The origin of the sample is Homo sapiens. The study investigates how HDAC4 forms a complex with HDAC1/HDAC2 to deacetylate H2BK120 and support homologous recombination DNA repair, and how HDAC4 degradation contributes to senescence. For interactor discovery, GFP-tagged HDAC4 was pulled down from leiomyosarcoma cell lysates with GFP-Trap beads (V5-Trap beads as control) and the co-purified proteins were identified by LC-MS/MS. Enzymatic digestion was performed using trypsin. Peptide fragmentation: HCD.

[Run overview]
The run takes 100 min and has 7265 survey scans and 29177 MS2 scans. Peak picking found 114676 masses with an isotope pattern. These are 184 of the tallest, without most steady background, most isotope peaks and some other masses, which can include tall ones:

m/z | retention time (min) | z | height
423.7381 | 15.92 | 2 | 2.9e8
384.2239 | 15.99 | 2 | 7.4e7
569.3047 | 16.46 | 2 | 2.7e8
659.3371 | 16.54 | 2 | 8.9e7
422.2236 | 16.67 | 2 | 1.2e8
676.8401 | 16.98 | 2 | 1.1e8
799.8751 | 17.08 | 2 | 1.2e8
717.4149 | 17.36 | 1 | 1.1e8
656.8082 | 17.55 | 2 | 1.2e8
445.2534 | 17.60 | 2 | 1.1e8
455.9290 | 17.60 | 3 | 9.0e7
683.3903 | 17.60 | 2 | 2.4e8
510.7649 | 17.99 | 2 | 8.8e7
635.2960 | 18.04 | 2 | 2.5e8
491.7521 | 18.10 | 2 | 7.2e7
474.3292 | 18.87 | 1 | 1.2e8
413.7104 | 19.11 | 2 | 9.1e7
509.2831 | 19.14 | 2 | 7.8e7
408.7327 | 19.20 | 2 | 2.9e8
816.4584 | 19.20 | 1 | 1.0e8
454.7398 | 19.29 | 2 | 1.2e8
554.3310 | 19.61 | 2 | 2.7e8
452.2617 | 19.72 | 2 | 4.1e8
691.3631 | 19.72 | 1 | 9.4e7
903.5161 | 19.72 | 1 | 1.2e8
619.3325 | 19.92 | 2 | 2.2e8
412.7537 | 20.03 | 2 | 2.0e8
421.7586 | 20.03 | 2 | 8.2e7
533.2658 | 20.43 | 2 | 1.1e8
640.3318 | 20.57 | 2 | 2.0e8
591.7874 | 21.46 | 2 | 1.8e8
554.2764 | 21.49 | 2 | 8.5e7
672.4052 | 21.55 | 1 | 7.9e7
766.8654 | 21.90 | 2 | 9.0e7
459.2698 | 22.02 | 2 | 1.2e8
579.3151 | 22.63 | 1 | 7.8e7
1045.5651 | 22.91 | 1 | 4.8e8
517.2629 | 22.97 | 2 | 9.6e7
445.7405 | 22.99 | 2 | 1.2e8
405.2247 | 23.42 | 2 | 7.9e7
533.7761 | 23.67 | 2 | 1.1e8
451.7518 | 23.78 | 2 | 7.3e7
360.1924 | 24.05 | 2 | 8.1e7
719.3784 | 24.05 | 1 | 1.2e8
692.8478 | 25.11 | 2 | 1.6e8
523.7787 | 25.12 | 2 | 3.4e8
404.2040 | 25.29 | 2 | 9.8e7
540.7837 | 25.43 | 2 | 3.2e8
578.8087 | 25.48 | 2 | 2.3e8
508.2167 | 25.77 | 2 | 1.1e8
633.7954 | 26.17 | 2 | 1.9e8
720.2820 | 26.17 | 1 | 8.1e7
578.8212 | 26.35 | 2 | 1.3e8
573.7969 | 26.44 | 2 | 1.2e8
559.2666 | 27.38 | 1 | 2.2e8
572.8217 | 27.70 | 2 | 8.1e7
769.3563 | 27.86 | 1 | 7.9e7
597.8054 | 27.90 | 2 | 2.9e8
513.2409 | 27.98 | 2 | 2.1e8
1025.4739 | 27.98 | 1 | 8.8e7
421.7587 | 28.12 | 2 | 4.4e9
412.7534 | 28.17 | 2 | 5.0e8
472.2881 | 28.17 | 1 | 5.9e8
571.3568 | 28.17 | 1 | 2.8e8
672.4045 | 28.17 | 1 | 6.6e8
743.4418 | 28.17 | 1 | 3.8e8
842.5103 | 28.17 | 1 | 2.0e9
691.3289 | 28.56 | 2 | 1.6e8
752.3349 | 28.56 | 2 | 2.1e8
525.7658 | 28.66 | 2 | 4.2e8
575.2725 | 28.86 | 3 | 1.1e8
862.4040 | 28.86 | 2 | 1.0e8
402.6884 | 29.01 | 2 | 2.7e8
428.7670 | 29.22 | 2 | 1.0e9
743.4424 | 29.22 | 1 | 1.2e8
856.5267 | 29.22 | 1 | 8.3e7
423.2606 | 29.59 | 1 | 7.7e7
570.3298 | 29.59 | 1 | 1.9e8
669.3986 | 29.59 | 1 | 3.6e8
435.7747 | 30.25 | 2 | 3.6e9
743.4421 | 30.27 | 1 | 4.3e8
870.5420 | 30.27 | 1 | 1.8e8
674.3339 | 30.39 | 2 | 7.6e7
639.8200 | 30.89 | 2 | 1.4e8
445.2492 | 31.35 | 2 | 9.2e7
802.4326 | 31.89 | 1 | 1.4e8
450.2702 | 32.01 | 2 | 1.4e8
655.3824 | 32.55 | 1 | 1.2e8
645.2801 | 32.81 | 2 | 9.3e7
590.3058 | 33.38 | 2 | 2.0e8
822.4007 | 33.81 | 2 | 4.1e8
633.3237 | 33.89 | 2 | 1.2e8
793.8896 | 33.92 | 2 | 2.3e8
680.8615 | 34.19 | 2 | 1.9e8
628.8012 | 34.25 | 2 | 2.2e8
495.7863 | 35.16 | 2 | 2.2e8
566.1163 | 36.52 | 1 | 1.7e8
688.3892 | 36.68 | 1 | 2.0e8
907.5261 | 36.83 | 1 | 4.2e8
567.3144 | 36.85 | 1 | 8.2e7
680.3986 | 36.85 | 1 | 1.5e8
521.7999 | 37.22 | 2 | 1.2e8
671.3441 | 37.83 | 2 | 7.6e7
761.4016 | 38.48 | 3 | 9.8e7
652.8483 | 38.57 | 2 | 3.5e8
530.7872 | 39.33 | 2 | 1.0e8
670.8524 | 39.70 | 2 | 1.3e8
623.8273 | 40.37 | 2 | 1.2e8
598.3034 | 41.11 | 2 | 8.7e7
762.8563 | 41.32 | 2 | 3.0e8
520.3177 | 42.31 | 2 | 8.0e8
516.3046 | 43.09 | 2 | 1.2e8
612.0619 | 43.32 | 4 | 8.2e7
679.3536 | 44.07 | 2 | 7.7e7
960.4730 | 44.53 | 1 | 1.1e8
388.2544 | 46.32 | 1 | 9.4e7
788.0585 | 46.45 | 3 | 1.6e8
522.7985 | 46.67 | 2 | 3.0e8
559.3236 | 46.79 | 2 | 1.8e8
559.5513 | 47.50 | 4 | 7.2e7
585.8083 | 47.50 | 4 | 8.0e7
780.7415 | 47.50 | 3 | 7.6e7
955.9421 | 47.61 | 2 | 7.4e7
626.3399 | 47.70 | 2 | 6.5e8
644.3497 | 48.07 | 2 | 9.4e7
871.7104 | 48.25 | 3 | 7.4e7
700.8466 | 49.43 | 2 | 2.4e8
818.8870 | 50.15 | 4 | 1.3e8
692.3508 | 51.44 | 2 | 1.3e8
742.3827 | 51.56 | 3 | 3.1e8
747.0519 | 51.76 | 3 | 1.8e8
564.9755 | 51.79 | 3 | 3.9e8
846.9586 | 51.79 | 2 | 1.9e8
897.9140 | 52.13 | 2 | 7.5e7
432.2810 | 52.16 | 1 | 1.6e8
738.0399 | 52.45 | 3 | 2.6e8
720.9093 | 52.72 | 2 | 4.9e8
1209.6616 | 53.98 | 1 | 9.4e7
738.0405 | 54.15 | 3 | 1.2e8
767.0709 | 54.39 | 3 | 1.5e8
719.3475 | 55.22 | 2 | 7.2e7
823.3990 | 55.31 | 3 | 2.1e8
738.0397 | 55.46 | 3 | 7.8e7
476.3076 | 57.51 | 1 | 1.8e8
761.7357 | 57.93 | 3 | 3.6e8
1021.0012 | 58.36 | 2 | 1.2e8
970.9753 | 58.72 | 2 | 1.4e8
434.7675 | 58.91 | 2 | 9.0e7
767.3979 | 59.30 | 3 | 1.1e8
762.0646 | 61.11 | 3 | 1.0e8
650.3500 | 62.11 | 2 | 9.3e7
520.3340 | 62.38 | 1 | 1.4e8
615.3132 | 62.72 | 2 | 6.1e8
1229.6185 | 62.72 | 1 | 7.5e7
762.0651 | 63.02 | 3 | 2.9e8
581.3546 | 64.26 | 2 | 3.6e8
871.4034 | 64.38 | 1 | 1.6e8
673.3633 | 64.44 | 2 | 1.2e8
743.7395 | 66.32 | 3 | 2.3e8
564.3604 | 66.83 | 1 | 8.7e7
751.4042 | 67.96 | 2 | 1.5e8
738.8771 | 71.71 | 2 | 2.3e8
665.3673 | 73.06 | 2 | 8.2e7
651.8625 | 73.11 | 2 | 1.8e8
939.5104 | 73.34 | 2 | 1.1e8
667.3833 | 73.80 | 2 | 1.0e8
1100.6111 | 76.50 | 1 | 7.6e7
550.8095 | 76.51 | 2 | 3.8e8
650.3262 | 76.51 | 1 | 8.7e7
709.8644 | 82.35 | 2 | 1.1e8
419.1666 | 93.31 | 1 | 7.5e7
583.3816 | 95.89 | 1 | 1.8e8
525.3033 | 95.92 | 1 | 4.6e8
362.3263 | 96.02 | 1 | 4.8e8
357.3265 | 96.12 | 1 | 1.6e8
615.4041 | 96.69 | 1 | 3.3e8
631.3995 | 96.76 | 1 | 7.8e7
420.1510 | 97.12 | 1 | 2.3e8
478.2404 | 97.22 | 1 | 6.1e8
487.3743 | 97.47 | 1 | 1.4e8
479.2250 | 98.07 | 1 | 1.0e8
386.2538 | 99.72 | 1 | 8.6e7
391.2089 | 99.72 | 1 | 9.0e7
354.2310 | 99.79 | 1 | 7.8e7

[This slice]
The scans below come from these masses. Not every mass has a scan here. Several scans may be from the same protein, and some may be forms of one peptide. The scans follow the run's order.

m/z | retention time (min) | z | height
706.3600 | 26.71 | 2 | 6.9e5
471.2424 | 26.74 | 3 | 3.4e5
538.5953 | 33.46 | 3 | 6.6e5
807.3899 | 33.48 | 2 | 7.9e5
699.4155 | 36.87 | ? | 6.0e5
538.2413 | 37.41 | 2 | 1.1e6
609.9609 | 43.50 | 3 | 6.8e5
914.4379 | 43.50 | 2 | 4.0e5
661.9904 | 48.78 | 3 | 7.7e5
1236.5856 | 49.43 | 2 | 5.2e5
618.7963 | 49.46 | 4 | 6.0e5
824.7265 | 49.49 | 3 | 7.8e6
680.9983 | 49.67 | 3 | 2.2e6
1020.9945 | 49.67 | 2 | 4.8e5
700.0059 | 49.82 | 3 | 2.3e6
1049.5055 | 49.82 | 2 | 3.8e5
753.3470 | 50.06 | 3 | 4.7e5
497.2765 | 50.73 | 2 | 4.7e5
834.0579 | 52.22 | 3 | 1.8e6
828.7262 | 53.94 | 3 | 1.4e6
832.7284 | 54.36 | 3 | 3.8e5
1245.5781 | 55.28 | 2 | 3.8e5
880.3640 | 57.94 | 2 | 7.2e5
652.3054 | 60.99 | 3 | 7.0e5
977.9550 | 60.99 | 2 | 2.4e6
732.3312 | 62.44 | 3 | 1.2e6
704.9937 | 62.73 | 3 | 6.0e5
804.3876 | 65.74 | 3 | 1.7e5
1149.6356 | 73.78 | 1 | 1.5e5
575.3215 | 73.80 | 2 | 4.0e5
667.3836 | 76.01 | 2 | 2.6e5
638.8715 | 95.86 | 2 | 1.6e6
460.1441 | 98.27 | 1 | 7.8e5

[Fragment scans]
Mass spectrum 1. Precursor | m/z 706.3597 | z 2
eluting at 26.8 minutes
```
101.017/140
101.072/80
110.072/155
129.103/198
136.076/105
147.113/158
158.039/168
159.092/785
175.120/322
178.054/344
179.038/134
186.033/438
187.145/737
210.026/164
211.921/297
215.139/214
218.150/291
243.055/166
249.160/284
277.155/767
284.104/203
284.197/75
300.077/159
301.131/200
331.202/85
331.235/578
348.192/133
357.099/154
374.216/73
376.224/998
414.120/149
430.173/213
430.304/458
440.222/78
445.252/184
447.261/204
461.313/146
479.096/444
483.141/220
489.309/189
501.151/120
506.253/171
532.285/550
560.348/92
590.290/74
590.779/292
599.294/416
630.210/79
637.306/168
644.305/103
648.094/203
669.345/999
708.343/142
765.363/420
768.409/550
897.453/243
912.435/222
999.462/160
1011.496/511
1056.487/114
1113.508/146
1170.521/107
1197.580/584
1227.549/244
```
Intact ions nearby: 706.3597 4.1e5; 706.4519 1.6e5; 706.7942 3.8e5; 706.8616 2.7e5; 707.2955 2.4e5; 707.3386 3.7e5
Best hit: TIWNEVHSAGAAR
Certainty: very high, 99%
Labelled peaks: 110.072 immonium H | 159.092 immonium W | 175.120 y1 | 187.145 a2 | 215.139 b2 | 301.131 WN internal | 374.216 y4 | 430.173 WNE internal | 440.222 y9-H2O 2+ | 445.252 y5 | 506.253 y10 2+ | 532.285 y6 | 590.290 y11-H2O 2+ | 590.779 y11-NH3 2+ | 599.294 y11 2+ | 644.305 b5 | 669.345 y7 | 768.409 y8 | 897.453 y9 | 1011.496 y10 | 1197.580 y11

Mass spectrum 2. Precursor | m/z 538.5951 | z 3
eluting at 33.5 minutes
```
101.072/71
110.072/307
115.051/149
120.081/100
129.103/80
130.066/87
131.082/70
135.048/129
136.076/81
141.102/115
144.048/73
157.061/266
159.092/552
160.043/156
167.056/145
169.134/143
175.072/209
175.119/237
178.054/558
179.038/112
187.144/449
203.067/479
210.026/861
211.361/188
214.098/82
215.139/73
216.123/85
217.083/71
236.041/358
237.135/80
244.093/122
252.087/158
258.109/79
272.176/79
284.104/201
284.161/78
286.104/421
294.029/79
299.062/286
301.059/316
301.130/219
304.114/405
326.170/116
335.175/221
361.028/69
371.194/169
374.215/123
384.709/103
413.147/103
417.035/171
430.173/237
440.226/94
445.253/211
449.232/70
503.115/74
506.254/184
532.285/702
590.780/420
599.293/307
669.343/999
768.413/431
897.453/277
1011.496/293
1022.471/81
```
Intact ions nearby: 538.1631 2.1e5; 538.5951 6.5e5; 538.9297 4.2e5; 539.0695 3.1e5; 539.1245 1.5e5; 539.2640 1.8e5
Compared with scan 1, the neutral mass is about 202.06 Da heavier. Recurring here: scan 1's y5, y6, y7, y8, y9, y10, y10 2+ and y11 2+.
Best hit: SDTIWNEVHSAGAAR
Certainty: very high, 99%
Labelled peaks: 110.072 immonium H | 159.092 immonium W | 175.072 a2 | 175.119 y1 | 187.144 TI-CO internal | 203.067 b2 | 215.139 TI internal | 217.083 DT internal | 237.135 VH internal | 244.093 NE internal | 286.104 b3-H2O | 301.130 WN internal | 304.114 b3 | 326.170 y7-H2O 2+ | 335.175 y7 2+ | 374.215 y4 | 384.709 y8 2+ | 430.173 WNE internal | 440.226 y9-H2O 2+ | 445.253 y5 | 449.232 y9 2+ | 506.254 y10 2+ | 532.285 y6 | 590.780 y11-NH3 2+ | 599.293 y11 2+ | 669.343 y7 | 768.413 y8 | 897.453 y9 | 1011.496 y10

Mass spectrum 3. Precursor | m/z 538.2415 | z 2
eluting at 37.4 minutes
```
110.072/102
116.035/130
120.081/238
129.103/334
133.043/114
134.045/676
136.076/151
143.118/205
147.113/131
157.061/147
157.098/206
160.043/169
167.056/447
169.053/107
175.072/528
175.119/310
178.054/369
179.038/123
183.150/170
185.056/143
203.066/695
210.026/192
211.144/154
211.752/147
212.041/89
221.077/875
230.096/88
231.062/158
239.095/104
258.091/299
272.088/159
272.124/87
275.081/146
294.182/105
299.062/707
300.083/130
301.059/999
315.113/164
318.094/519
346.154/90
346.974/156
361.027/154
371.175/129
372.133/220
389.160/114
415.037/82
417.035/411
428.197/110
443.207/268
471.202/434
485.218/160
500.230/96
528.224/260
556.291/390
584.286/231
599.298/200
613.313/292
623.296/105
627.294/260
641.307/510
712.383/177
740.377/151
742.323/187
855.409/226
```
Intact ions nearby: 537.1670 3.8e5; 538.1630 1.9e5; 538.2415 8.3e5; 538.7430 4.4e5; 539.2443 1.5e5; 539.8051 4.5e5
Best hit: LPC(+57.02)GGVGVDSD
Certainty: very high, 99%
Labelled peaks: 116.035 y1-H2O | 133.043 immonium C(cam) | 134.045 y1 | 183.150 a2 | 203.066 y2-H2O | 211.144 b2 | 221.077 y2 | 272.124 GVD internal | 275.081 C(+57.02)GG internal | 315.113 PC(+57.02)G internal | 318.094 y3-H2O | 371.175 b3 | 372.133 PC(+57.02)GG internal | 428.197 b4 | 471.202 PC(+57.02)GGV internal | 485.218 b5 | 528.224 PC(+57.02)GGVG internal | 556.291 a6 | 584.286 b6 | 613.313 a7 | 623.296 b7-H2O | 641.307 b7 | 712.383 a8 | 740.377 b8 | 855.409 b9

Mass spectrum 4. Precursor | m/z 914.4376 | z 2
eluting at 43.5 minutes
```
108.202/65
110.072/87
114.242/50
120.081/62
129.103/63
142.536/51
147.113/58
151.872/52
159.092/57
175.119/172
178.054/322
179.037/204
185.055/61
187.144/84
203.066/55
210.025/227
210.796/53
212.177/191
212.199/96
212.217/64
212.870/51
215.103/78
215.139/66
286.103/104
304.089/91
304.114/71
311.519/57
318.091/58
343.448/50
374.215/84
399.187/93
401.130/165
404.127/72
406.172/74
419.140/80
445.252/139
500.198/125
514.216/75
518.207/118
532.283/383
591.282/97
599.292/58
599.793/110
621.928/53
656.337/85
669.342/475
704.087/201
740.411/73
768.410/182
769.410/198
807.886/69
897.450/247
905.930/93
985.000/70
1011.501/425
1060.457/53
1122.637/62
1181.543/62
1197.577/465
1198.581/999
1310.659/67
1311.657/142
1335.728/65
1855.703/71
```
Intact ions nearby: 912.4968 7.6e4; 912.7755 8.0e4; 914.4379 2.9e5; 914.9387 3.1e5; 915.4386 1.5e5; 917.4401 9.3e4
Against scan 2, the neutral mass is about 214.10 Da heavier. Recurring here: scan 2's y4, y5, y6, y7, y8, y9, y10 and y11 2+. Shifted by that mass: scan 2's b3 to 518.207 (b5 here).
Best hit: VDSDTIWNEVHSAGAAR
Certainty: very high, 99%
Labelled peaks: 110.072 immonium H | 159.092 immonium W | 175.119 y1 | 215.103 b2 | 286.103 SDT-H2O internal | 304.114 SDT internal | 318.091 DSD internal | 374.215 y4 | 419.140 DSDT internal | 445.252 y5 | 500.198 b5-H2O | 518.207 b5 | 532.283 y6 | 599.292 y11 2+ | 669.342 y7 | 768.410 y8 | 897.450 y9 | 1011.501 y10 | 1060.457 b9 | 1197.577 y11 | 1310.659 y12

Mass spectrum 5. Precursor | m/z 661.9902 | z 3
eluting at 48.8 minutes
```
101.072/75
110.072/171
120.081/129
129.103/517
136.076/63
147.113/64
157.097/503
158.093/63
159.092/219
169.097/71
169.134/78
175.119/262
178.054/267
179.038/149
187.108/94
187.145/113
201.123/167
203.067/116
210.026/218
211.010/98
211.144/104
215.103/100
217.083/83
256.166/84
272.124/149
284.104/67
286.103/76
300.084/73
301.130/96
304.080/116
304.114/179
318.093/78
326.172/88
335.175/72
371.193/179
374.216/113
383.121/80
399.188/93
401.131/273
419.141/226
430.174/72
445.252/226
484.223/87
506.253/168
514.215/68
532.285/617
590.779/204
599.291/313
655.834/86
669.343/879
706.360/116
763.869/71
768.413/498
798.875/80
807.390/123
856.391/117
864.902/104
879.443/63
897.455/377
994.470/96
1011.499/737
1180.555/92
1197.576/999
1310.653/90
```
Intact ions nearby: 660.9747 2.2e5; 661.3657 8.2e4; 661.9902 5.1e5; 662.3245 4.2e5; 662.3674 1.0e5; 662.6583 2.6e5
Compared with scan 4, the neutral mass is about 156.09 Da heavier. Recurring here: scan 4's y6, y7, y8, y9, y10, y11, y11 2+ and y12. Shifted by that mass: that scan's b2 to 371.193 (b4 here).
Best hit: VGVDSDTIWNEVHSAGAAR
Certainty: very high, 99%
Labelled peaks: 110.072 immonium H | 129.103 a2 | 157.097 b2 | 158.093 y1-NH3 | 159.092 immonium W | 175.119 y1 | 187.108 VD-CO internal | 203.067 DS internal | 215.103 VD internal | 217.083 DT internal | 256.166 b3 | 272.124 GVD internal | 286.103 SDT-H2O internal | 300.084 DSD-H2O internal | 301.130 WN internal | 304.114 SDT internal | 318.093 DSD internal | 326.172 y7-H2O 2+ | 335.175 y7 2+ | 371.193 b4 | 374.216 y4 | 419.141 DSDT internal | 430.174 WNE internal | 445.252 y5 | 506.253 y10 2+ | 532.285 y6 | 590.779 y11-NH3 2+ | 599.291 y11 2+ | 655.834 y12 2+ | 669.343 y7 | 706.360 y13 2+ | 763.869 y14 2+ | 768.413 y8 | 798.875 y15-NH3 2+ | 807.390 y15 2+ | 856.391 y16-NH3 2+ | 864.902 y16 2+ | 879.443 y9-H2O | 897.455 y9 | 994.470 y10-NH3 | 1011.499 y10 | 1180.555 y11-NH3 | 1197.576 y11 | 1310.653 y12

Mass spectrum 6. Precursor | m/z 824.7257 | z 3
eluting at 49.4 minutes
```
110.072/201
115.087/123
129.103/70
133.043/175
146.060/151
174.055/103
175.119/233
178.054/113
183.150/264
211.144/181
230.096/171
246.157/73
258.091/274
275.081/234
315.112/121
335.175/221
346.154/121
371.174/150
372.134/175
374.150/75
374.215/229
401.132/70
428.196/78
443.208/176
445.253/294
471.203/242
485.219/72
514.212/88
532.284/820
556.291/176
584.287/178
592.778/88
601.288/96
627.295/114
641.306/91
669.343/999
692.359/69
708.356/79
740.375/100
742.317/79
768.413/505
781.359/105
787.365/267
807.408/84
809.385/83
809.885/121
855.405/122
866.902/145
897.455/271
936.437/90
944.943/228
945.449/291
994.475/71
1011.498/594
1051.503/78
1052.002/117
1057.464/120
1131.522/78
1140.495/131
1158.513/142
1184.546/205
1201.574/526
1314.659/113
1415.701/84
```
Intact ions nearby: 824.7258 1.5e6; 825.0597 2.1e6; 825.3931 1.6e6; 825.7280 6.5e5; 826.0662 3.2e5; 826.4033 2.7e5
Compared with scan 5, the neutral mass is about 488.21 Da heavier. The peaks in common include scan 5's y4, y5, y6, y7, y7 2+, y8, y9 and y10. Moved by the same mass, divided by the ion's charge: that scan's y15 2+ to 1051.503 (y21 2+ here).
Best hit: LPC(+57.02)GGVGVDSDTIW(+3.99)NEVHSAGAAR
Certainty: high, 85%
Could also be: other, very low, 15%
Labelled peaks: 110.072 immonium H | 133.043 immonium C(cam) | 175.119 y1 | 183.150 a2 | 211.144 b2 | 230.096 PC(+57.02)-CO internal | 246.157 y2 | 258.091 PC(+57.02) internal | 275.081 C(+57.02)GG internal | 315.112 PC(+57.02)G internal | 335.175 y7 2+ | 371.174 b3 | 372.134 PC(+57.02)GG internal | 374.150 C(+57.02)GGV internal | 374.215 y4 | 428.196 b4 | 445.253 y5 | 471.203 PC(+57.02)GGV internal | 485.219 b5 | 532.284 y6 | 556.291 a6 | 584.287 b6 | 592.778 y11-NH3 2+ | 601.288 y11 2+ | 641.306 b7 | 669.343 y7 | 708.356 y13 2+ | 740.375 b8 | 768.413 y8 | 809.385 y15 2+ | 809.885 y15 2+ isotope | 855.405 b9 | 866.902 y16 2+ | 897.455 y9 | 936.437 y18-NH3 2+ | 944.943 y18 2+ | 945.449 y18 2+ isotope | 994.475 y19 2+ | 1011.498 y10 | 1051.503 y21 2+ | 1052.002 y21 2+ isotope | 1057.464 b11 | 1131.522 y22 2+ | 1140.495 b12-H2O | 1158.513 b12 | 1184.546 y11-NH3 | 1201.574 y11 | 1314.659 y12 | 1415.701 y13

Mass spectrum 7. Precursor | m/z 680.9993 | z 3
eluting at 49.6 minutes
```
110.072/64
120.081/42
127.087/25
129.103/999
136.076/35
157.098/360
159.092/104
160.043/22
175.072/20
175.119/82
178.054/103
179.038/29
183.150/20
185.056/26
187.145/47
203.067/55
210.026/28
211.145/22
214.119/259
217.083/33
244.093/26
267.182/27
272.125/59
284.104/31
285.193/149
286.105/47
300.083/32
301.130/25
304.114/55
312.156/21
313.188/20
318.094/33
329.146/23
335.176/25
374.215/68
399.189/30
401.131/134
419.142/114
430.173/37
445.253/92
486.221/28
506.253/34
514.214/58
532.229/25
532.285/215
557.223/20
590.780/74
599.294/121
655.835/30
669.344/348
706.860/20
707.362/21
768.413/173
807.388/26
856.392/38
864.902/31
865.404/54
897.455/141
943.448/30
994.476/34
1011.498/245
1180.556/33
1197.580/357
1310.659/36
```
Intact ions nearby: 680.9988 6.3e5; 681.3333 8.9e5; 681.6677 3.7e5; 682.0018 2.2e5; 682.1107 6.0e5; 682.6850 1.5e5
Against scan 5, the neutral mass is about 57.03 Da heavier. Recurring here: that scan's y10, y10 2+, y11, y11 2+, y12, y12 2+, y15 2+ and y16 2+. Shifted by that mass: scan 5's b2 to 214.119 (b3 here), b3 to 313.188 (b4 here).
Best hit: GVGVDSDTIWNEVHSAGAAR
Certainty: very high, 99%
Labelled peaks: 110.072 immonium H | 129.103 a2 | 157.098 b2 | 159.092 immonium W | 175.072 DS-CO internal | 175.119 y1 | 185.056 DS-H2O internal | 203.067 DS internal | 214.119 b3 | 217.083 DT internal | 244.093 NE internal | 272.125 GVD internal | 285.193 a4 | 286.105 SDT-H2O internal | 300.083 DSD-H2O internal | 301.130 WN internal | 304.114 SDT internal | 313.188 b4 | 318.094 DSD internal | 335.176 y7 2+ | 374.215 y4 | 419.142 DSDT internal | 430.173 WNE internal | 445.253 y5 | 506.253 y10 2+ | 532.285 y6 | 590.780 y11-NH3 2+ | 599.294 y11 2+ | 655.835 y12 2+ | 669.344 y7 | 768.413 y8 | 807.388 y15 2+ | 856.392 y16-NH3 2+ | 864.902 y16 2+ | 865.404 y16 2+ isotope | 897.455 y9 | 994.476 y10-NH3 | 1011.498 y10 | 1180.556 y11-NH3 | 1197.580 y11 | 1310.659 y12

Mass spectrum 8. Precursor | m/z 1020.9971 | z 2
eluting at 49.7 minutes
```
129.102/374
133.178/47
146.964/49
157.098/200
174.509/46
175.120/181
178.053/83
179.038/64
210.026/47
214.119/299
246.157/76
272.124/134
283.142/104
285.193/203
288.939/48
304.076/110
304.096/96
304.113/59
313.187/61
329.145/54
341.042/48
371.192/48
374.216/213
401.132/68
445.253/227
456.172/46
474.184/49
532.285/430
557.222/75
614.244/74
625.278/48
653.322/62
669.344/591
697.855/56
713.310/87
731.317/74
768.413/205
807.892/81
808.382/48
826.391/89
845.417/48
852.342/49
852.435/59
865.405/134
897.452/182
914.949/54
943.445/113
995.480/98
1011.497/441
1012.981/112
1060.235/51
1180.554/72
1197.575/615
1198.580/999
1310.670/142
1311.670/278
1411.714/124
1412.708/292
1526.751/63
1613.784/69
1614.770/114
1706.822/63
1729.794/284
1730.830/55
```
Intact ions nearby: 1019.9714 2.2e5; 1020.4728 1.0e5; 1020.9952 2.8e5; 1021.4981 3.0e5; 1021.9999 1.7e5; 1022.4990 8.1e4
Same neutral mass as scan 7, at another charge and at about the same time. Recurring here: that scan's y5, y6, y7, y8, y9, y10, y11 and y12.
Best hit: GVGVDSDTIWNEVHSAGAAR
Certainty: very high, 99%
Labelled peaks: 129.102 a2 | 157.098 b2 | 175.120 y1 | 214.119 b3 | 246.157 y2 | 272.124 GVD internal | 285.193 a4 | 304.113 SDT internal | 313.187 b4 | 371.192 VGVD internal | 374.216 y4 | 445.253 y5 | 532.285 y6 | 669.344 y7 | 697.855 y13-NH3 2+ | 713.310 b8-H2O | 731.317 b8 | 768.413 y8 | 826.391 b9-H2O | 897.452 y9 | 1011.497 y10 | 1180.554 y11-NH3 | 1197.575 y11 | 1310.670 y12 | 1411.714 y13 | 1526.751 y14 | 1613.784 y15

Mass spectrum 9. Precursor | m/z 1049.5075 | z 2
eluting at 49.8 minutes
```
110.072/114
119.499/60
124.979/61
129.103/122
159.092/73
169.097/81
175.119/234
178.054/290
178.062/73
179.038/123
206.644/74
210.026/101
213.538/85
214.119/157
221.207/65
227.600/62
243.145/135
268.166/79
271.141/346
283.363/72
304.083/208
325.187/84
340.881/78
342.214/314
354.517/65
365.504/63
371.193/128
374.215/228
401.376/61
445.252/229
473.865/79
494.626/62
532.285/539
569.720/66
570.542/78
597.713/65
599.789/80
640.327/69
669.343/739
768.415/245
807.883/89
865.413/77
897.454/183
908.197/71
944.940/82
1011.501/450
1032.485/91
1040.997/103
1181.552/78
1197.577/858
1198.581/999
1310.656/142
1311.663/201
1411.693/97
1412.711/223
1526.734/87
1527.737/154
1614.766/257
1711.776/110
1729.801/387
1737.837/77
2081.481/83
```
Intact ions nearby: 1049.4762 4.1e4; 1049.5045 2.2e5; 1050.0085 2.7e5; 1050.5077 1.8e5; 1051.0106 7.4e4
Relative to scan 8, this peptide measures about 57.02 Da heavier. Recurring here: scan 8's y6, y7, y8, y9, y10, y11, y12 and y14. Shifted by that mass: scan 8's b2 to 214.119 (b3 here), b3 to 271.141 (b4 here).
Best hit: GGVGVDSDTIWNEVHSAGAAR
Certainty: very high, 99%
Labelled peaks: 110.072 immonium H | 159.092 immonium W | 175.119 y1 | 214.119 b3 | 243.145 a4 | 271.141 b4 | 371.193 VGVD internal | 374.215 y4 | 445.252 y5 | 532.285 y6 | 669.343 y7 | 768.415 y8 | 897.454 y9 | 1011.501 y10 | 1040.997 precursor-NH3 2+ | 1197.577 y11 | 1198.581 y11 isotope | 1310.656 y12 | 1311.663 y12 isotope | 1526.734 y14 | 1527.737 y14 isotope | 1711.776 y16-NH3

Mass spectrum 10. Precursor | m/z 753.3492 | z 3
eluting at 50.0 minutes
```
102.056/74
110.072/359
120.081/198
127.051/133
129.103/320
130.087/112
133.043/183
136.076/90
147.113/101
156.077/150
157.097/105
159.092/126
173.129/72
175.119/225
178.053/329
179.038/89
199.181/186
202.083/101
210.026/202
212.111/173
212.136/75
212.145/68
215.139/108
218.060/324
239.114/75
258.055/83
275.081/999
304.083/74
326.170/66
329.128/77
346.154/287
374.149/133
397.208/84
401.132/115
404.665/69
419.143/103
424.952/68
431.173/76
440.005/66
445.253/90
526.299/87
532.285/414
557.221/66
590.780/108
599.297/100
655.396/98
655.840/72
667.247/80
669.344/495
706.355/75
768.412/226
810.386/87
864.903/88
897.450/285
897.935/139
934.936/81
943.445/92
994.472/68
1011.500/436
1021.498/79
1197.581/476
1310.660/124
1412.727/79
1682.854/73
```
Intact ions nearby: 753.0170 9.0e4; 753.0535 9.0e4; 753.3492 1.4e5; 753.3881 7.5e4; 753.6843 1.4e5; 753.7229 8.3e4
Relative to scan 9, this peptide measures about 160.03 Da heavier. Recurring here: that scan's y5, y6, y7, y8, y9, y10, y11 and y12. Shifted by that mass: that scan's b3 to 374.149 (b4 here), b4 to 431.173 (b5 here).
Best hit: C(+57.02)GGVGVDSDTIWNEVHSAGAAR
Certainty: very high, 99%
Labelled peaks: 102.056 immonium E | 110.072 immonium H | 129.103 GV-CO internal | 133.043 a1 | 157.097 GV internal | 159.092 immonium W | 175.119 y1 | 215.139 TI internal | 218.060 b2 | 275.081 b3 | 326.170 y7-H2O 2+ | 346.154 a4 | 374.149 b4 | 419.143 DSDT internal | 431.173 b5 | 445.253 y5 | 532.285 y6 | 590.780 y11-NH3 2+ | 599.297 y11 2+ | 655.840 y12 2+ | 669.344 y7 | 706.355 y13 2+ | 768.412 y8 | 864.903 y16 2+ | 897.450 y9 | 994.472 y10-NH3 | 1011.500 y10 | 1197.581 y11 | 1310.660 y12

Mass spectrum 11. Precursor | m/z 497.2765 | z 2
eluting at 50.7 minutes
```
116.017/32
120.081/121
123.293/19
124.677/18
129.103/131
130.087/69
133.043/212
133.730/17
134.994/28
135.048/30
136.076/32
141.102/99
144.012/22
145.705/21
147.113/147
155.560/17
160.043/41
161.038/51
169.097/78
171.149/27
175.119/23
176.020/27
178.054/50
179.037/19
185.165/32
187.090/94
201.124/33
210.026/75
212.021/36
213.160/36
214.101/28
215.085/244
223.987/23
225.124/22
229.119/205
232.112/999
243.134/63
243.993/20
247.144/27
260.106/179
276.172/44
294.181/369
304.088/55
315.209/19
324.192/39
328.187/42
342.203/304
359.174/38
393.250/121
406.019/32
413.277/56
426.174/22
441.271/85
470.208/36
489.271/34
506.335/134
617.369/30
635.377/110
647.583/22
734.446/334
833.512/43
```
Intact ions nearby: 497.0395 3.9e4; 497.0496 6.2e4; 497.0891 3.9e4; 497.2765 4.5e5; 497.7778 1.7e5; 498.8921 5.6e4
Best hit: C(+57.02)VVELVFK
Certainty: very high, 99%
Labelled peaks: 120.081 immonium F | 129.103 y1-H2O | 130.087 y1-NH3 | 133.043 a1 | 147.113 y1 | 185.165 LV-CO internal | 201.124 VE-CO internal | 213.160 LV internal | 225.124 EL-H2O internal | 229.119 VE internal | 232.112 a2 | 243.134 EL internal | 247.144 VF internal | 260.106 b2 | 276.172 y2-H2O | 294.181 y2 | 324.192 VEL-H2O internal | 328.187 VVE internal | 342.203 VEL internal | 359.174 b3 | 393.250 y3 | 441.271 VVEL internal | 470.208 b4-H2O | 489.271 ELVF internal | 506.335 y4 | 617.369 y5-H2O | 635.377 y5 | 734.446 y6 | 833.512 y7

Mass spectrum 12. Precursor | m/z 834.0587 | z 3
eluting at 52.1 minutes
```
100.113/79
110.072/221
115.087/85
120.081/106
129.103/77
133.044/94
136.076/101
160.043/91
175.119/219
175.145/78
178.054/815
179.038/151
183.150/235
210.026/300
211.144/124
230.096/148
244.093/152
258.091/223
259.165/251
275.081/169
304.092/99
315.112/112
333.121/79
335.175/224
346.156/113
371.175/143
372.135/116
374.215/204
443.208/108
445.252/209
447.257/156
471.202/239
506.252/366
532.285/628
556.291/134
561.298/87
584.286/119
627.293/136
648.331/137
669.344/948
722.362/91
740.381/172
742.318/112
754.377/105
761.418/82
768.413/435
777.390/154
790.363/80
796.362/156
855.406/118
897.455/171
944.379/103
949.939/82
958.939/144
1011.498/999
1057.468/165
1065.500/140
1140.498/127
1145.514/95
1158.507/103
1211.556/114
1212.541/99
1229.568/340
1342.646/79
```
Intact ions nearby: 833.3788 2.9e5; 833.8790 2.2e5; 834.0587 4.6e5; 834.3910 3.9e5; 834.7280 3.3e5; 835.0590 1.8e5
Compared with scan 6, the neutral mass is about 28.00 Da heavier. The peaks in common include that scan's y4, y5, y6, y7, y7 2+, y8, y9 and y10. Moved by the same mass, divided by the ion's charge: that scan's y11 to 1229.568, y12 to 1342.646, y18 2+ to 958.939, y21 2+ to 1065.500, y22 2+ to 1145.514.
Best hit: LPC(+57.02)GGVGVDSDTIW(+31.99)NEVHSAGAAR
Certainty: high, 90%
Labelled peaks: 110.072 immonium H | 133.044 immonium C(cam) | 175.119 y1 | 183.150 a2 | 211.144 b2 | 230.096 PC(+57.02)-CO internal | 244.093 NE internal | 258.091 PC(+57.02) internal | 275.081 C(+57.02)GG internal | 315.112 PC(+57.02)G internal | 333.121 W(+31.99)N internal | 335.175 y7 2+ | 371.175 b3 | 372.135 PC(+57.02)GG internal | 374.215 y4 | 445.252 y5 | 471.202 PC(+57.02)GGV internal | 506.252 y10 2+ | 532.285 y6 | 556.291 a6 | 584.286 b6 | 669.344 y7 | 740.381 b8 | 768.413 y8 | 796.362 y23 3+ | 855.406 b9 | 897.455 y9 | 949.939 y18-H2O 2+ | 958.939 y18 2+ | 1011.498 y10 | 1057.468 b11 | 1065.500 y21 2+ | 1140.498 b12-H2O | 1145.514 y22 2+ | 1158.507 b12 | 1211.556 y11-H2O | 1212.541 y11-NH3 | 1229.568 y11 | 1342.646 y12

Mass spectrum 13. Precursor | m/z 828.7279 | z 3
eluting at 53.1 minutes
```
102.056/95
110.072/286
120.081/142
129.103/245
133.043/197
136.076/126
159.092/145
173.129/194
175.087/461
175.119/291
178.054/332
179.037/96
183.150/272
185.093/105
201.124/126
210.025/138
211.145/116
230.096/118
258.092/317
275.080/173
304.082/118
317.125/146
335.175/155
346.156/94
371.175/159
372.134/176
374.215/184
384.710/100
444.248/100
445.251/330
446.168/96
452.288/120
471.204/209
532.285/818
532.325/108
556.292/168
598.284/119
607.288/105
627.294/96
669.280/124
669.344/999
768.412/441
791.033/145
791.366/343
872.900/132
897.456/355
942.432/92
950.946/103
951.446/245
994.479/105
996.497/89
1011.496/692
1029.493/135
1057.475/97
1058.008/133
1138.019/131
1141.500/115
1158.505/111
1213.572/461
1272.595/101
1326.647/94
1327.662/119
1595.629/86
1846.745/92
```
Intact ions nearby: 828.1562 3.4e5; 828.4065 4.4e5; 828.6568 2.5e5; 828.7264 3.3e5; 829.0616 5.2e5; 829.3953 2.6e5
Relative to scan 6, the neutral mass is about 12.01 Da heavier. The peaks in common include that scan's y4, y5, y6, y7, y7 2+, y8, y9 and y10. Shifted by that mass, divided by the ion's charge: scan 6's y11 to 1213.572, y11 2+ to 607.288, y12 to 1326.647, y16 2+ to 872.900, y18 2+ to 950.946.
Best hit: LPC(+57.02)GGVGVDSDTIW(+15.99)NEVHSAGAAR
Certainty: high, 90%
Labelled peaks: 102.056 immonium E | 110.072 immonium H | 133.043 immonium C(cam) | 159.092 immonium W | 175.119 y1 | 183.150 a2 | 211.145 b2 | 230.096 PC(+57.02)-CO internal | 258.092 PC(+57.02) internal | 275.080 C(+57.02)GG internal | 317.125 W(+15.99)N internal | 335.175 y7 2+ | 371.175 b3 | 372.134 PC(+57.02)GG internal | 374.215 y4 | 384.710 y8 2+ | 445.251 y5 | 446.168 W(+15.99)NE internal | 471.204 PC(+57.02)GGV internal | 532.285 y6 | 598.284 y11-H2O 2+ | 607.288 y11 2+ | 669.344 y7 | 768.412 y8 | 791.033 y23 3+ | 791.366 y23 3+ isotope | 872.900 y16 2+ | 897.456 y9 | 942.432 b10 | 950.946 y18 2+ | 994.479 y10-NH3 | 1011.496 y10 | 1057.475 b11 | 1158.505 b12 | 1213.572 y11 | 1326.647 y12

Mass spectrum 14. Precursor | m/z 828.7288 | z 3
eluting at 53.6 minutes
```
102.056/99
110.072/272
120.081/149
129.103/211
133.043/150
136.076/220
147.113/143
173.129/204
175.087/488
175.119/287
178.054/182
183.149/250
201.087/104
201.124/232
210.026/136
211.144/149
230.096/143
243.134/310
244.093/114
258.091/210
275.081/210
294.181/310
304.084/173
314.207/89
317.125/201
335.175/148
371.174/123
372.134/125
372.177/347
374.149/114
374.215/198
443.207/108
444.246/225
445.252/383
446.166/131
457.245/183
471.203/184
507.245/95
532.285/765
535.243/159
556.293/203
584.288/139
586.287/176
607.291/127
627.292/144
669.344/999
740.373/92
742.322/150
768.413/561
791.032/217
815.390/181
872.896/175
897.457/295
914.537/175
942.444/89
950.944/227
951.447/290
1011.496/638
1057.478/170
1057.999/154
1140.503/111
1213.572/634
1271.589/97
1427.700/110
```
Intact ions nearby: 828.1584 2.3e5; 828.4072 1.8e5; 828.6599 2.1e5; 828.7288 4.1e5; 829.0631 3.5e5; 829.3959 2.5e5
The same precursor as scan 13. Shared peaks include scan 13's y8, y9, y10, y11, y11 2+, y16 2+, y18 2+ and y23 3+.
Best hit: LPC(+57.02)GGVGVDSDTIW(+15.99)NEVHSAGAAR
Certainty: high, 90%
Labelled peaks: 102.056 immonium E | 110.072 immonium H | 133.043 immonium C(cam) | 175.119 y1 | 183.149 a2 | 211.144 b2 | 230.096 PC(+57.02)-CO internal | 244.093 NE internal | 258.091 PC(+57.02) internal | 275.081 C(+57.02)GG internal | 317.125 W(+15.99)N internal | 335.175 y7 2+ | 371.174 b3 | 372.134 PC(+57.02)GG internal | 374.149 C(+57.02)GGV internal | 374.215 y4 | 445.252 y5 | 446.166 W(+15.99)NE internal | 471.203 PC(+57.02)GGV internal | 532.285 y6 | 556.293 a6 | 584.288 b6 | 607.291 y11 2+ | 669.344 y7 | 740.373 b8 | 768.413 y8 | 791.032 y23 3+ | 815.390 y15 2+ | 872.896 y16 2+ | 897.457 y9 | 942.444 b10 | 950.944 y18 2+ | 951.447 y18 2+ isotope | 1011.496 y10 | 1140.503 b12-H2O | 1213.572 y11 | 1271.589 b13 | 1427.700 y13

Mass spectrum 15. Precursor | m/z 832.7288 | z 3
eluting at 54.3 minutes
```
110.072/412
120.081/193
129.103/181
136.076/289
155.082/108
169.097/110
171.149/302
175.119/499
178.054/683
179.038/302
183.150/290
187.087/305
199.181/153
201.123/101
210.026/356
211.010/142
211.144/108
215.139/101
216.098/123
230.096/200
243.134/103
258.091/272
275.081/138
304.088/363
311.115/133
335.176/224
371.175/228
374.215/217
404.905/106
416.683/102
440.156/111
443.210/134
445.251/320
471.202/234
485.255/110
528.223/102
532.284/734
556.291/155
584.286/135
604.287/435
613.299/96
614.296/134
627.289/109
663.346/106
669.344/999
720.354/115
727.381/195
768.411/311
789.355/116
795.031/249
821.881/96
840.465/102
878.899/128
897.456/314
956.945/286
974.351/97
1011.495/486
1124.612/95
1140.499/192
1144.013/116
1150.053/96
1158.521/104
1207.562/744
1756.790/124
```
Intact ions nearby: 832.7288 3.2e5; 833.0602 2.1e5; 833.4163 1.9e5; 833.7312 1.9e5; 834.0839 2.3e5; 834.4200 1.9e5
Best hit: no peptide assigned

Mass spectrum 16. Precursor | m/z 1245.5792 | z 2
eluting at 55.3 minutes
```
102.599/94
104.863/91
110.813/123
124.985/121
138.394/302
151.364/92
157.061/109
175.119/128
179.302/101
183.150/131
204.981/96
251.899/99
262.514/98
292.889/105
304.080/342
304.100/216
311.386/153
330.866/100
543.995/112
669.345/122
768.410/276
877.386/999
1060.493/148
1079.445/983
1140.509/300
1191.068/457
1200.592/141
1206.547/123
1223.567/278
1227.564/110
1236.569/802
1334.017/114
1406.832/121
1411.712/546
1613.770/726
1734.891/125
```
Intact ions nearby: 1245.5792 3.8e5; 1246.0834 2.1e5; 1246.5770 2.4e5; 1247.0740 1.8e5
Best hit: LPC(+57.02)GGVGVDSDTIWNEVHSAGAAR and a sodium ion in place of a proton (+21.982 Da), position not fixed by the fragments
Certainty: low, 40%
Could also be: other, low, 60%
Labelled peaks: 175.119 y1 | 183.150 a2 | 669.345 y7 | 768.410 y8 | 877.386 b9 | 1060.493 y21 2+ | 1079.445 b11 | 1140.509 y22 2+ | 1236.569 precursor-H2O 2+ | 1411.712 y13 | 1613.770 y15

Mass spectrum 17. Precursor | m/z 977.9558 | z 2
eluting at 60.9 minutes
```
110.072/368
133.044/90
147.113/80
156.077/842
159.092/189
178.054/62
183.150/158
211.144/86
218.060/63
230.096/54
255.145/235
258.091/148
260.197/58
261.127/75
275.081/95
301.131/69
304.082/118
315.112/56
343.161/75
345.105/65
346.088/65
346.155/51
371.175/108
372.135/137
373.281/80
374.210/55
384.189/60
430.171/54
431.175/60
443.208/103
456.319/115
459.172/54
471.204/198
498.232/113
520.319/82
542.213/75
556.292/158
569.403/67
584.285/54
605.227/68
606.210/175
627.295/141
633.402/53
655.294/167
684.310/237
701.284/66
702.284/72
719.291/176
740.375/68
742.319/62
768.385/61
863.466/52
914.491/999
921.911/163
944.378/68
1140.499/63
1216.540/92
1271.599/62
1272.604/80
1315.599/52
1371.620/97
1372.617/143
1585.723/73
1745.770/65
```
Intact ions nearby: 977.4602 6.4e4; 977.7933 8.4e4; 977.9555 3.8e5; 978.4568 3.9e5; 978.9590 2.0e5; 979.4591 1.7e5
Compared with scan 3, the neutral mass is about 879.43 Da heavier. Shared peaks include scan 3's b2, b3, b6 and b8.
Best hit: LPC(+57.02)GGVGVDSDTIWNEVH
Certainty: very high, 99%
Labelled peaks: 110.072 immonium H | 133.044 immonium C(cam) | 156.077 y1 | 159.092 immonium W | 183.150 a2 | 211.144 b2 | 255.145 y2 | 275.081 C(+57.02)GG internal | 315.112 PC(+57.02)G internal | 343.161 NEV internal | 371.175 b3 | 372.135 PC(+57.02)GG internal | 384.189 y3 | 430.171 WNE internal | 471.204 PC(+57.02)GGV internal | 498.232 y4 | 556.292 a6 | 584.285 b6 | 684.310 y5 | 740.375 b8 | 1140.499 b12-H2O | 1271.599 b13 | 1272.604 b13 isotope | 1371.620 y12 | 1372.617 y12 isotope

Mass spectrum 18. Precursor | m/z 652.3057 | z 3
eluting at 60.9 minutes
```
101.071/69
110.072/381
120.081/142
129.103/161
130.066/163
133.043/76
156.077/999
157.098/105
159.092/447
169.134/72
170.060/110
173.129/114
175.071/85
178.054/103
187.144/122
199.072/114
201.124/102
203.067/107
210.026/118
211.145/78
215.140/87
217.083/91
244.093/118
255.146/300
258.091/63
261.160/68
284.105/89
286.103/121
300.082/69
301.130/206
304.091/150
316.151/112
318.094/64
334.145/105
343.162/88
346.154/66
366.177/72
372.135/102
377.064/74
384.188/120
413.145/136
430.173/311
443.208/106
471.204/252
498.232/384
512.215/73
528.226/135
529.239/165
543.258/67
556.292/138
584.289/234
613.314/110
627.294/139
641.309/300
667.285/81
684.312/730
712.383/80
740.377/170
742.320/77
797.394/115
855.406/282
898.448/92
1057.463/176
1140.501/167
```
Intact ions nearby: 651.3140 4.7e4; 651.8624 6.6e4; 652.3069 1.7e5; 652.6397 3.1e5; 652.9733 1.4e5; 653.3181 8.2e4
The same neutral mass as scan 17, in a different charge state and at about the same time. The peaks in common include that scan's b2, b6, b8, y1, y2, y3, y4 and y5.
Best hit: LPC(+57.02)GGVGVDSDTIWNEVH
Certainty: very high, 99%
Labelled peaks: 110.072 immonium H | 129.103 GV-CO internal | 133.043 immonium C(cam) | 156.077 y1 | 157.098 GV internal | 159.092 immonium W | 175.071 DS-CO internal | 187.144 TI-CO internal | 199.072 DT-H2O internal | 203.067 DS internal | 211.145 b2 | 215.140 TI internal | 217.083 DT internal | 244.093 NE internal | 255.146 y2 | 258.091 PC(+57.02) internal | 300.082 DSD-H2O internal | 301.130 WN internal | 318.094 DSD internal | 334.145 y5-NH3 2+ | 343.162 NEV internal | 366.177 y3-H2O | 372.135 PC(+57.02)GG internal | 384.188 y3 | 430.173 WNE internal | 471.204 PC(+57.02)GGV internal | 498.232 y4 | 528.226 PC(+57.02)GGVG internal | 529.239 WNEV internal | 543.258 IWNE internal | 556.292 a6 | 584.289 b6 | 613.314 a7 | 641.309 b7 | 667.285 y5-NH3 | 684.312 y5 | 712.383 a8 | 740.377 b8 | 797.394 y6 | 855.406 b9 | 898.448 y7 | 1057.463 b11 | 1140.501 b12-H2O

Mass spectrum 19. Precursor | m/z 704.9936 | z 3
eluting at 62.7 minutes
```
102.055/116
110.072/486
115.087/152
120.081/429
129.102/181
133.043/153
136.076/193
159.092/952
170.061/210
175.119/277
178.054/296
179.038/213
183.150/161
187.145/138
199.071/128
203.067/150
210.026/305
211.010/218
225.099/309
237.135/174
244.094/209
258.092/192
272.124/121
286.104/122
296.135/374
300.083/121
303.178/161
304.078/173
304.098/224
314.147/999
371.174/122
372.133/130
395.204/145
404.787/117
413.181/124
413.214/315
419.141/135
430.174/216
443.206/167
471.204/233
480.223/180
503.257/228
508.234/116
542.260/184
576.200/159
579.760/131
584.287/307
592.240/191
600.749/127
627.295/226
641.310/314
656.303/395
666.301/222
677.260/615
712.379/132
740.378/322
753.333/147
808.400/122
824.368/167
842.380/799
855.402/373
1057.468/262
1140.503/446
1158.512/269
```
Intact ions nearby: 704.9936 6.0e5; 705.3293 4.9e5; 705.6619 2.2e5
Against scan 17, the neutral mass is about 158.06 Da heavier. Recurring here: scan 17's b3, b6 and b8. Shifted by that mass: that scan's y1 to 314.147 (y3 here), y2 to 413.214 (y4 here), y3 to 542.260 (y5 here), y4 to 656.303 (y6 here), y5 to 842.380 (y7 here).
Best hit: LPC(+57.02)GGVGVDSDTIWNEVHSA
Certainty: very high, 98%
Labelled peaks: 102.055 immonium E | 110.072 immonium H | 133.043 immonium C(cam) | 159.092 immonium W | 183.150 a2 | 203.067 DS internal | 225.099 HS internal | 237.135 VH internal | 244.094 NE internal | 258.092 PC(+57.02) internal | 272.124 GVD internal | 296.135 y3-H2O | 314.147 y3 | 371.174 b3 | 372.133 PC(+57.02)GG internal | 395.204 y4-H2O | 413.181 y7-NH3 2+ | 413.214 y4 | 419.141 DSDT internal | 430.174 WNE internal | 471.204 PC(+57.02)GGV internal | 480.223 NEVH internal | 542.260 y5 | 584.287 b6 | 641.310 b7 | 656.303 y6 | 712.379 a8 | 740.378 b8 | 824.368 y7-H2O | 842.380 y7 | 855.402 b9 | 1057.468 b11 | 1140.503 b12-H2O | 1158.512 b12

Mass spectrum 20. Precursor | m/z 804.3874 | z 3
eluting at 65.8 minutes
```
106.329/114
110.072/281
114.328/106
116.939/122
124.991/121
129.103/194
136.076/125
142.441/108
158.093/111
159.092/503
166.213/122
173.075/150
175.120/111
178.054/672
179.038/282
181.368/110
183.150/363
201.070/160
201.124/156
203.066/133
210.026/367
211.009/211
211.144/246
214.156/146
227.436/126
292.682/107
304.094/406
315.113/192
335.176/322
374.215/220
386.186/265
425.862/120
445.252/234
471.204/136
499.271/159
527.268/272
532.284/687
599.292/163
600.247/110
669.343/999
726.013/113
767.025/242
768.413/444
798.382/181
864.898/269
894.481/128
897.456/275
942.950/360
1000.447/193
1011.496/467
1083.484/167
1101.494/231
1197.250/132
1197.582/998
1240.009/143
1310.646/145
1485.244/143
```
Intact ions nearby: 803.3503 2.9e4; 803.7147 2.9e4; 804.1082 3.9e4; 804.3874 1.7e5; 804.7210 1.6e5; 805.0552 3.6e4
Against scan 6, the neutral mass is about 61.01 Da lighter. Shared peaks include scan 6's y4, y5, y6, y7, y7 2+, y8, y9 and y10.
Best hit: LPCGGVGVDSDTIWNEVHSAGAAR
Certainty: very high, 99%
Labelled peaks: 110.072 immonium H | 158.093 y1-NH3 | 159.092 immonium W | 173.075 PC-CO internal | 175.120 y1 | 183.150 a2 | 201.070 PC internal | 203.066 DS internal | 211.144 b2 | 315.113 PCGG internal | 335.176 y7 2+ | 374.215 y4 | 445.252 y5 | 471.204 PCGGVG internal | 499.271 a6 | 527.268 b6 | 532.284 y6 | 599.292 y11 2+ | 669.343 y7 | 768.413 y8 | 798.382 b9 | 864.898 y16 2+ | 897.456 y9 | 942.950 y18 2+ | 1000.447 b11 | 1011.496 y10 | 1101.494 b12 | 1197.582 y11

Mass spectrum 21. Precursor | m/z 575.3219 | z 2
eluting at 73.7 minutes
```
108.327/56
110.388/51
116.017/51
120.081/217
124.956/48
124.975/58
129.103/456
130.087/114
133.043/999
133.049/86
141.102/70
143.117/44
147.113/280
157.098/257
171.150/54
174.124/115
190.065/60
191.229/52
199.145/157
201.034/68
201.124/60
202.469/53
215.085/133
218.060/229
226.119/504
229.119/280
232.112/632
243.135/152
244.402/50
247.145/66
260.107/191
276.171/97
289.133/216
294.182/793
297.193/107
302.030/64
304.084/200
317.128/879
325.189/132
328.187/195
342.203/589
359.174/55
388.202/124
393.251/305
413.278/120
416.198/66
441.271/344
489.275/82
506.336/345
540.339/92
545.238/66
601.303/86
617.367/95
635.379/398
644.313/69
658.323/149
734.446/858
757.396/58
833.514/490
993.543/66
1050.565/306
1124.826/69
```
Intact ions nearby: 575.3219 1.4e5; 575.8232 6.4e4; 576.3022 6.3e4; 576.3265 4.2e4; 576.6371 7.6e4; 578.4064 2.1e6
Relative to scan 11, this peptide measures about 156.09 Da heavier. Shared peaks include scan 11's y1, y2, y3, y4, y5, y6 and y7. Shifted by that mass: scan 11's b2 to 416.198 (b4 here).
Best hit: VGC(+57.02)VVELVFK
Certainty: very high, 99%
Labelled peaks: 120.081 immonium F | 129.103 a2 | 130.087 y1-NH3 | 133.043 immonium C(cam) | 147.113 y1 | 157.098 b2 | 171.150 VV-CO internal | 190.065 GC(+57.02)-CO internal | 199.145 VV internal | 201.124 VE-CO internal | 218.060 GC(+57.02) internal | 229.119 VE internal | 232.112 C(+57.02)V-CO internal | 243.135 EL internal | 247.145 VF internal | 260.107 C(+57.02)V internal | 276.171 y2-H2O | 289.133 a3 | 294.182 y2 | 317.128 b3 | 328.187 VVE internal | 342.203 VEL internal | 359.174 C(+57.02)VV internal | 388.202 a4 | 393.251 y3 | 416.198 b4 | 441.271 VVEL internal | 489.275 ELVF internal | 506.336 y4 | 617.367 y5-H2O | 635.379 y5 | 644.313 b6 | 734.446 y6 | 757.396 b7 | 833.514 y7 | 993.543 y8 | 1050.565 y9

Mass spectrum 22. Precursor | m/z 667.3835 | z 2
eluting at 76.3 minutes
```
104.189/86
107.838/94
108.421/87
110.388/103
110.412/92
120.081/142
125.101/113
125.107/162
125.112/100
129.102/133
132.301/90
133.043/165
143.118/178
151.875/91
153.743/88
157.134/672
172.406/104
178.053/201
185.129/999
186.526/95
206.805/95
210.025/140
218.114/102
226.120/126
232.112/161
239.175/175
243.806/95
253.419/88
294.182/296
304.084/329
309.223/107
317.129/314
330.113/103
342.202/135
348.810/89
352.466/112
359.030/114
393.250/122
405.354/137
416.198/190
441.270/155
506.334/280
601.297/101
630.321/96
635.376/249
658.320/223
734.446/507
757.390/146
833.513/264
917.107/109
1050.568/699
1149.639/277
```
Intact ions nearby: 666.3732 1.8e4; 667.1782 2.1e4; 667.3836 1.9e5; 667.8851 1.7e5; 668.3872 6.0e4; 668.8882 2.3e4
Against scan 21, this peptide measures about 184.12 Da heavier. Recurring here: that scan's y2, y3, y4, y5, y6, y7 and y9.
Best hit: LAVGC(+57.02)VVELVFK
Certainty: very high, 99%
Labelled peaks: 120.081 immonium F | 129.102 y1-H2O | 133.043 immonium C(cam) | 157.134 a2 | 185.129 b2 | 294.182 y2 | 317.129 VGC(+57.02) internal | 342.202 VEL internal | 393.250 y3 | 416.198 VGC(+57.02)V internal | 441.270 VVEL internal | 506.334 y4 | 635.376 y5 | 734.446 y6 | 833.513 y7 | 1050.568 y9 | 1149.639 y10

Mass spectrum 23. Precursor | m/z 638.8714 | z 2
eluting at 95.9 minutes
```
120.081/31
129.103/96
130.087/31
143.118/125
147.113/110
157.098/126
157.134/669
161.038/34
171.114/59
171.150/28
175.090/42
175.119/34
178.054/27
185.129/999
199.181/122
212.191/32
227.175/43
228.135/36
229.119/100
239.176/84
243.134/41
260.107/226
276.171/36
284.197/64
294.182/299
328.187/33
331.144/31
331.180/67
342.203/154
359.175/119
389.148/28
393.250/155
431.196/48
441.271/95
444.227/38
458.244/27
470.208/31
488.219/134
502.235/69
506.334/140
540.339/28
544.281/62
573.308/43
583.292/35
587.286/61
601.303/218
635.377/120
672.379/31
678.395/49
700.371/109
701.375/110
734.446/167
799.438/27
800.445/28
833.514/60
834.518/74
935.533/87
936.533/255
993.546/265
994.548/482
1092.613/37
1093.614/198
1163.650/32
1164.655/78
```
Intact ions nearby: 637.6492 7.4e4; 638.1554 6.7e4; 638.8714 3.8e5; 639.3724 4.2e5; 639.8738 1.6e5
Compared with scan 22, the neutral mass is about 57.02 Da lighter. The peaks in common include that scan's b2, y2, y3, y4, y5, y6 and y7. Shifted by that mass: scan 22's y9 to 993.546, y10 to 1092.613.
Best hit: LAVGCVVELVFK
Certainty: very high, 99%
Labelled peaks: 120.081 immonium F | 129.103 y1-H2O | 130.087 y1-NH3 | 143.118 AV-CO internal | 147.113 y1 | 157.098 VG internal | 157.134 a2 | 161.038 GC internal | 171.114 AV internal | 185.129 b2 | 228.135 AVG internal | 229.119 VE internal | 243.134 EL internal | 260.107 VGC internal | 276.171 y2-H2O | 284.197 b3 | 294.182 y2 | 328.187 VVE internal | 331.144 AVGC internal | 342.203 VEL internal | 359.175 VGCV internal | 393.250 y3 | 431.196 CVVE internal | 441.271 VVEL internal | 444.227 b5 | 506.334 y4 | 635.377 y5 | 734.446 y6 | 833.514 y7 | 993.546 y9 | 1092.613 y10 | 1163.650 y11

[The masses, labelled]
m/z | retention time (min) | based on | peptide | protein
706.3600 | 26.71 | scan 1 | TIWNEVHSAGAAR | HDAC4
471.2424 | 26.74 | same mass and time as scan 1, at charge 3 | TIWNEVHSAGAAR | HDAC4
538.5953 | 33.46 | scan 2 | SDTIWNEVHSAGAAR | HDAC4
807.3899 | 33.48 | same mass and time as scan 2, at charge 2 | SDTIWNEVHSAGAAR | HDAC4
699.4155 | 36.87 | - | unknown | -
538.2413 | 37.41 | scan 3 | LPC(+57.02)GGVGVDSD | HDAC4
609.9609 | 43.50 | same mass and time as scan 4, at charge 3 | VDSDTIWNEVHSAGAAR | HDAC4
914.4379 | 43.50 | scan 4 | VDSDTIWNEVHSAGAAR | HDAC4
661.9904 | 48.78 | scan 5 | VGVDSDTIWNEVHSAGAAR | HDAC4
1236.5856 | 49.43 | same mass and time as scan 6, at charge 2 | LPC(+57.02)GGVGVDSDTIW(+3.99)NEVHSAGAAR | HDAC4
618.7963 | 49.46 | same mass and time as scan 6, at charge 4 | LPC(+57.02)GGVGVDSDTIW(+3.99)NEVHSAGAAR | HDAC4
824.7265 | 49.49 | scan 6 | LPC(+57.02)GGVGVDSDTIW(+3.99)NEVHSAGAAR | HDAC4
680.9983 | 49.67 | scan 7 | GVGVDSDTIWNEVHSAGAAR | HDAC4
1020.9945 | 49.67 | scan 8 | GVGVDSDTIWNEVHSAGAAR | HDAC4
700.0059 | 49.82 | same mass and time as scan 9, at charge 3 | GGVGVDSDTIWNEVHSAGAAR | HDAC4
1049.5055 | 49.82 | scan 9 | GGVGVDSDTIWNEVHSAGAAR | HDAC4
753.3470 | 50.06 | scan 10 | C(+57.02)GGVGVDSDTIWNEVHSAGAAR | HDAC4
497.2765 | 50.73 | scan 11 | C(+57.02)VVELVFK | HDAC4
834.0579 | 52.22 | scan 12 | LPC(+57.02)GGVGVDSDTIW(+31.99)NEVHSAGAAR | HDAC4
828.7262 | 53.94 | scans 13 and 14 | LPC(+57.02)GGVGVDSDTIW(+15.99)NEVHSAGAAR | HDAC4
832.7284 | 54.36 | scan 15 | unknown | -
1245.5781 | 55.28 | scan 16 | LPC(+57.02)GGVGVDSDTIWNEVHSAGAAR, carrying a sodium ion in place of a proton (+21.982 Da) at an undetermined site (only a guess) | HDAC4, if the peptide is right
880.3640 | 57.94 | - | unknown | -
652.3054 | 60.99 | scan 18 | LPC(+57.02)GGVGVDSDTIWNEVH | HDAC4
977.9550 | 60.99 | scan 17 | LPC(+57.02)GGVGVDSDTIWNEVH | HDAC4
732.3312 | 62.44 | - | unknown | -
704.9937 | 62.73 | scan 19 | LPC(+57.02)GGVGVDSDTIWNEVHSA | HDAC4
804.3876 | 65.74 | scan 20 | LPCGGVGVDSDTIWNEVHSAGAAR | HDAC4
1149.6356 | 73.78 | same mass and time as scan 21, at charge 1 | VGC(+57.02)VVELVFK | HDAC4
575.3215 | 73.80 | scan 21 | VGC(+57.02)VVELVFK | HDAC4
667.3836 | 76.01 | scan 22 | LAVGC(+57.02)VVELVFK | HDAC4
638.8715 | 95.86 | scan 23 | LAVGCVVELVFK | HDAC4
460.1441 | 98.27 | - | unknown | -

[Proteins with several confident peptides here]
- Scans 1, 2, 3, 4, 5, 6, 7, 8, 9, 10, 11, 12, 13, 14, 17, 18, 19, 20, 21, 22 and 23: 14 peptides of Histone deacetylase 4 (HDAC4, P56524). These scans cover residues 749-784 of its 1084 residues. Scan 16 may belong here too.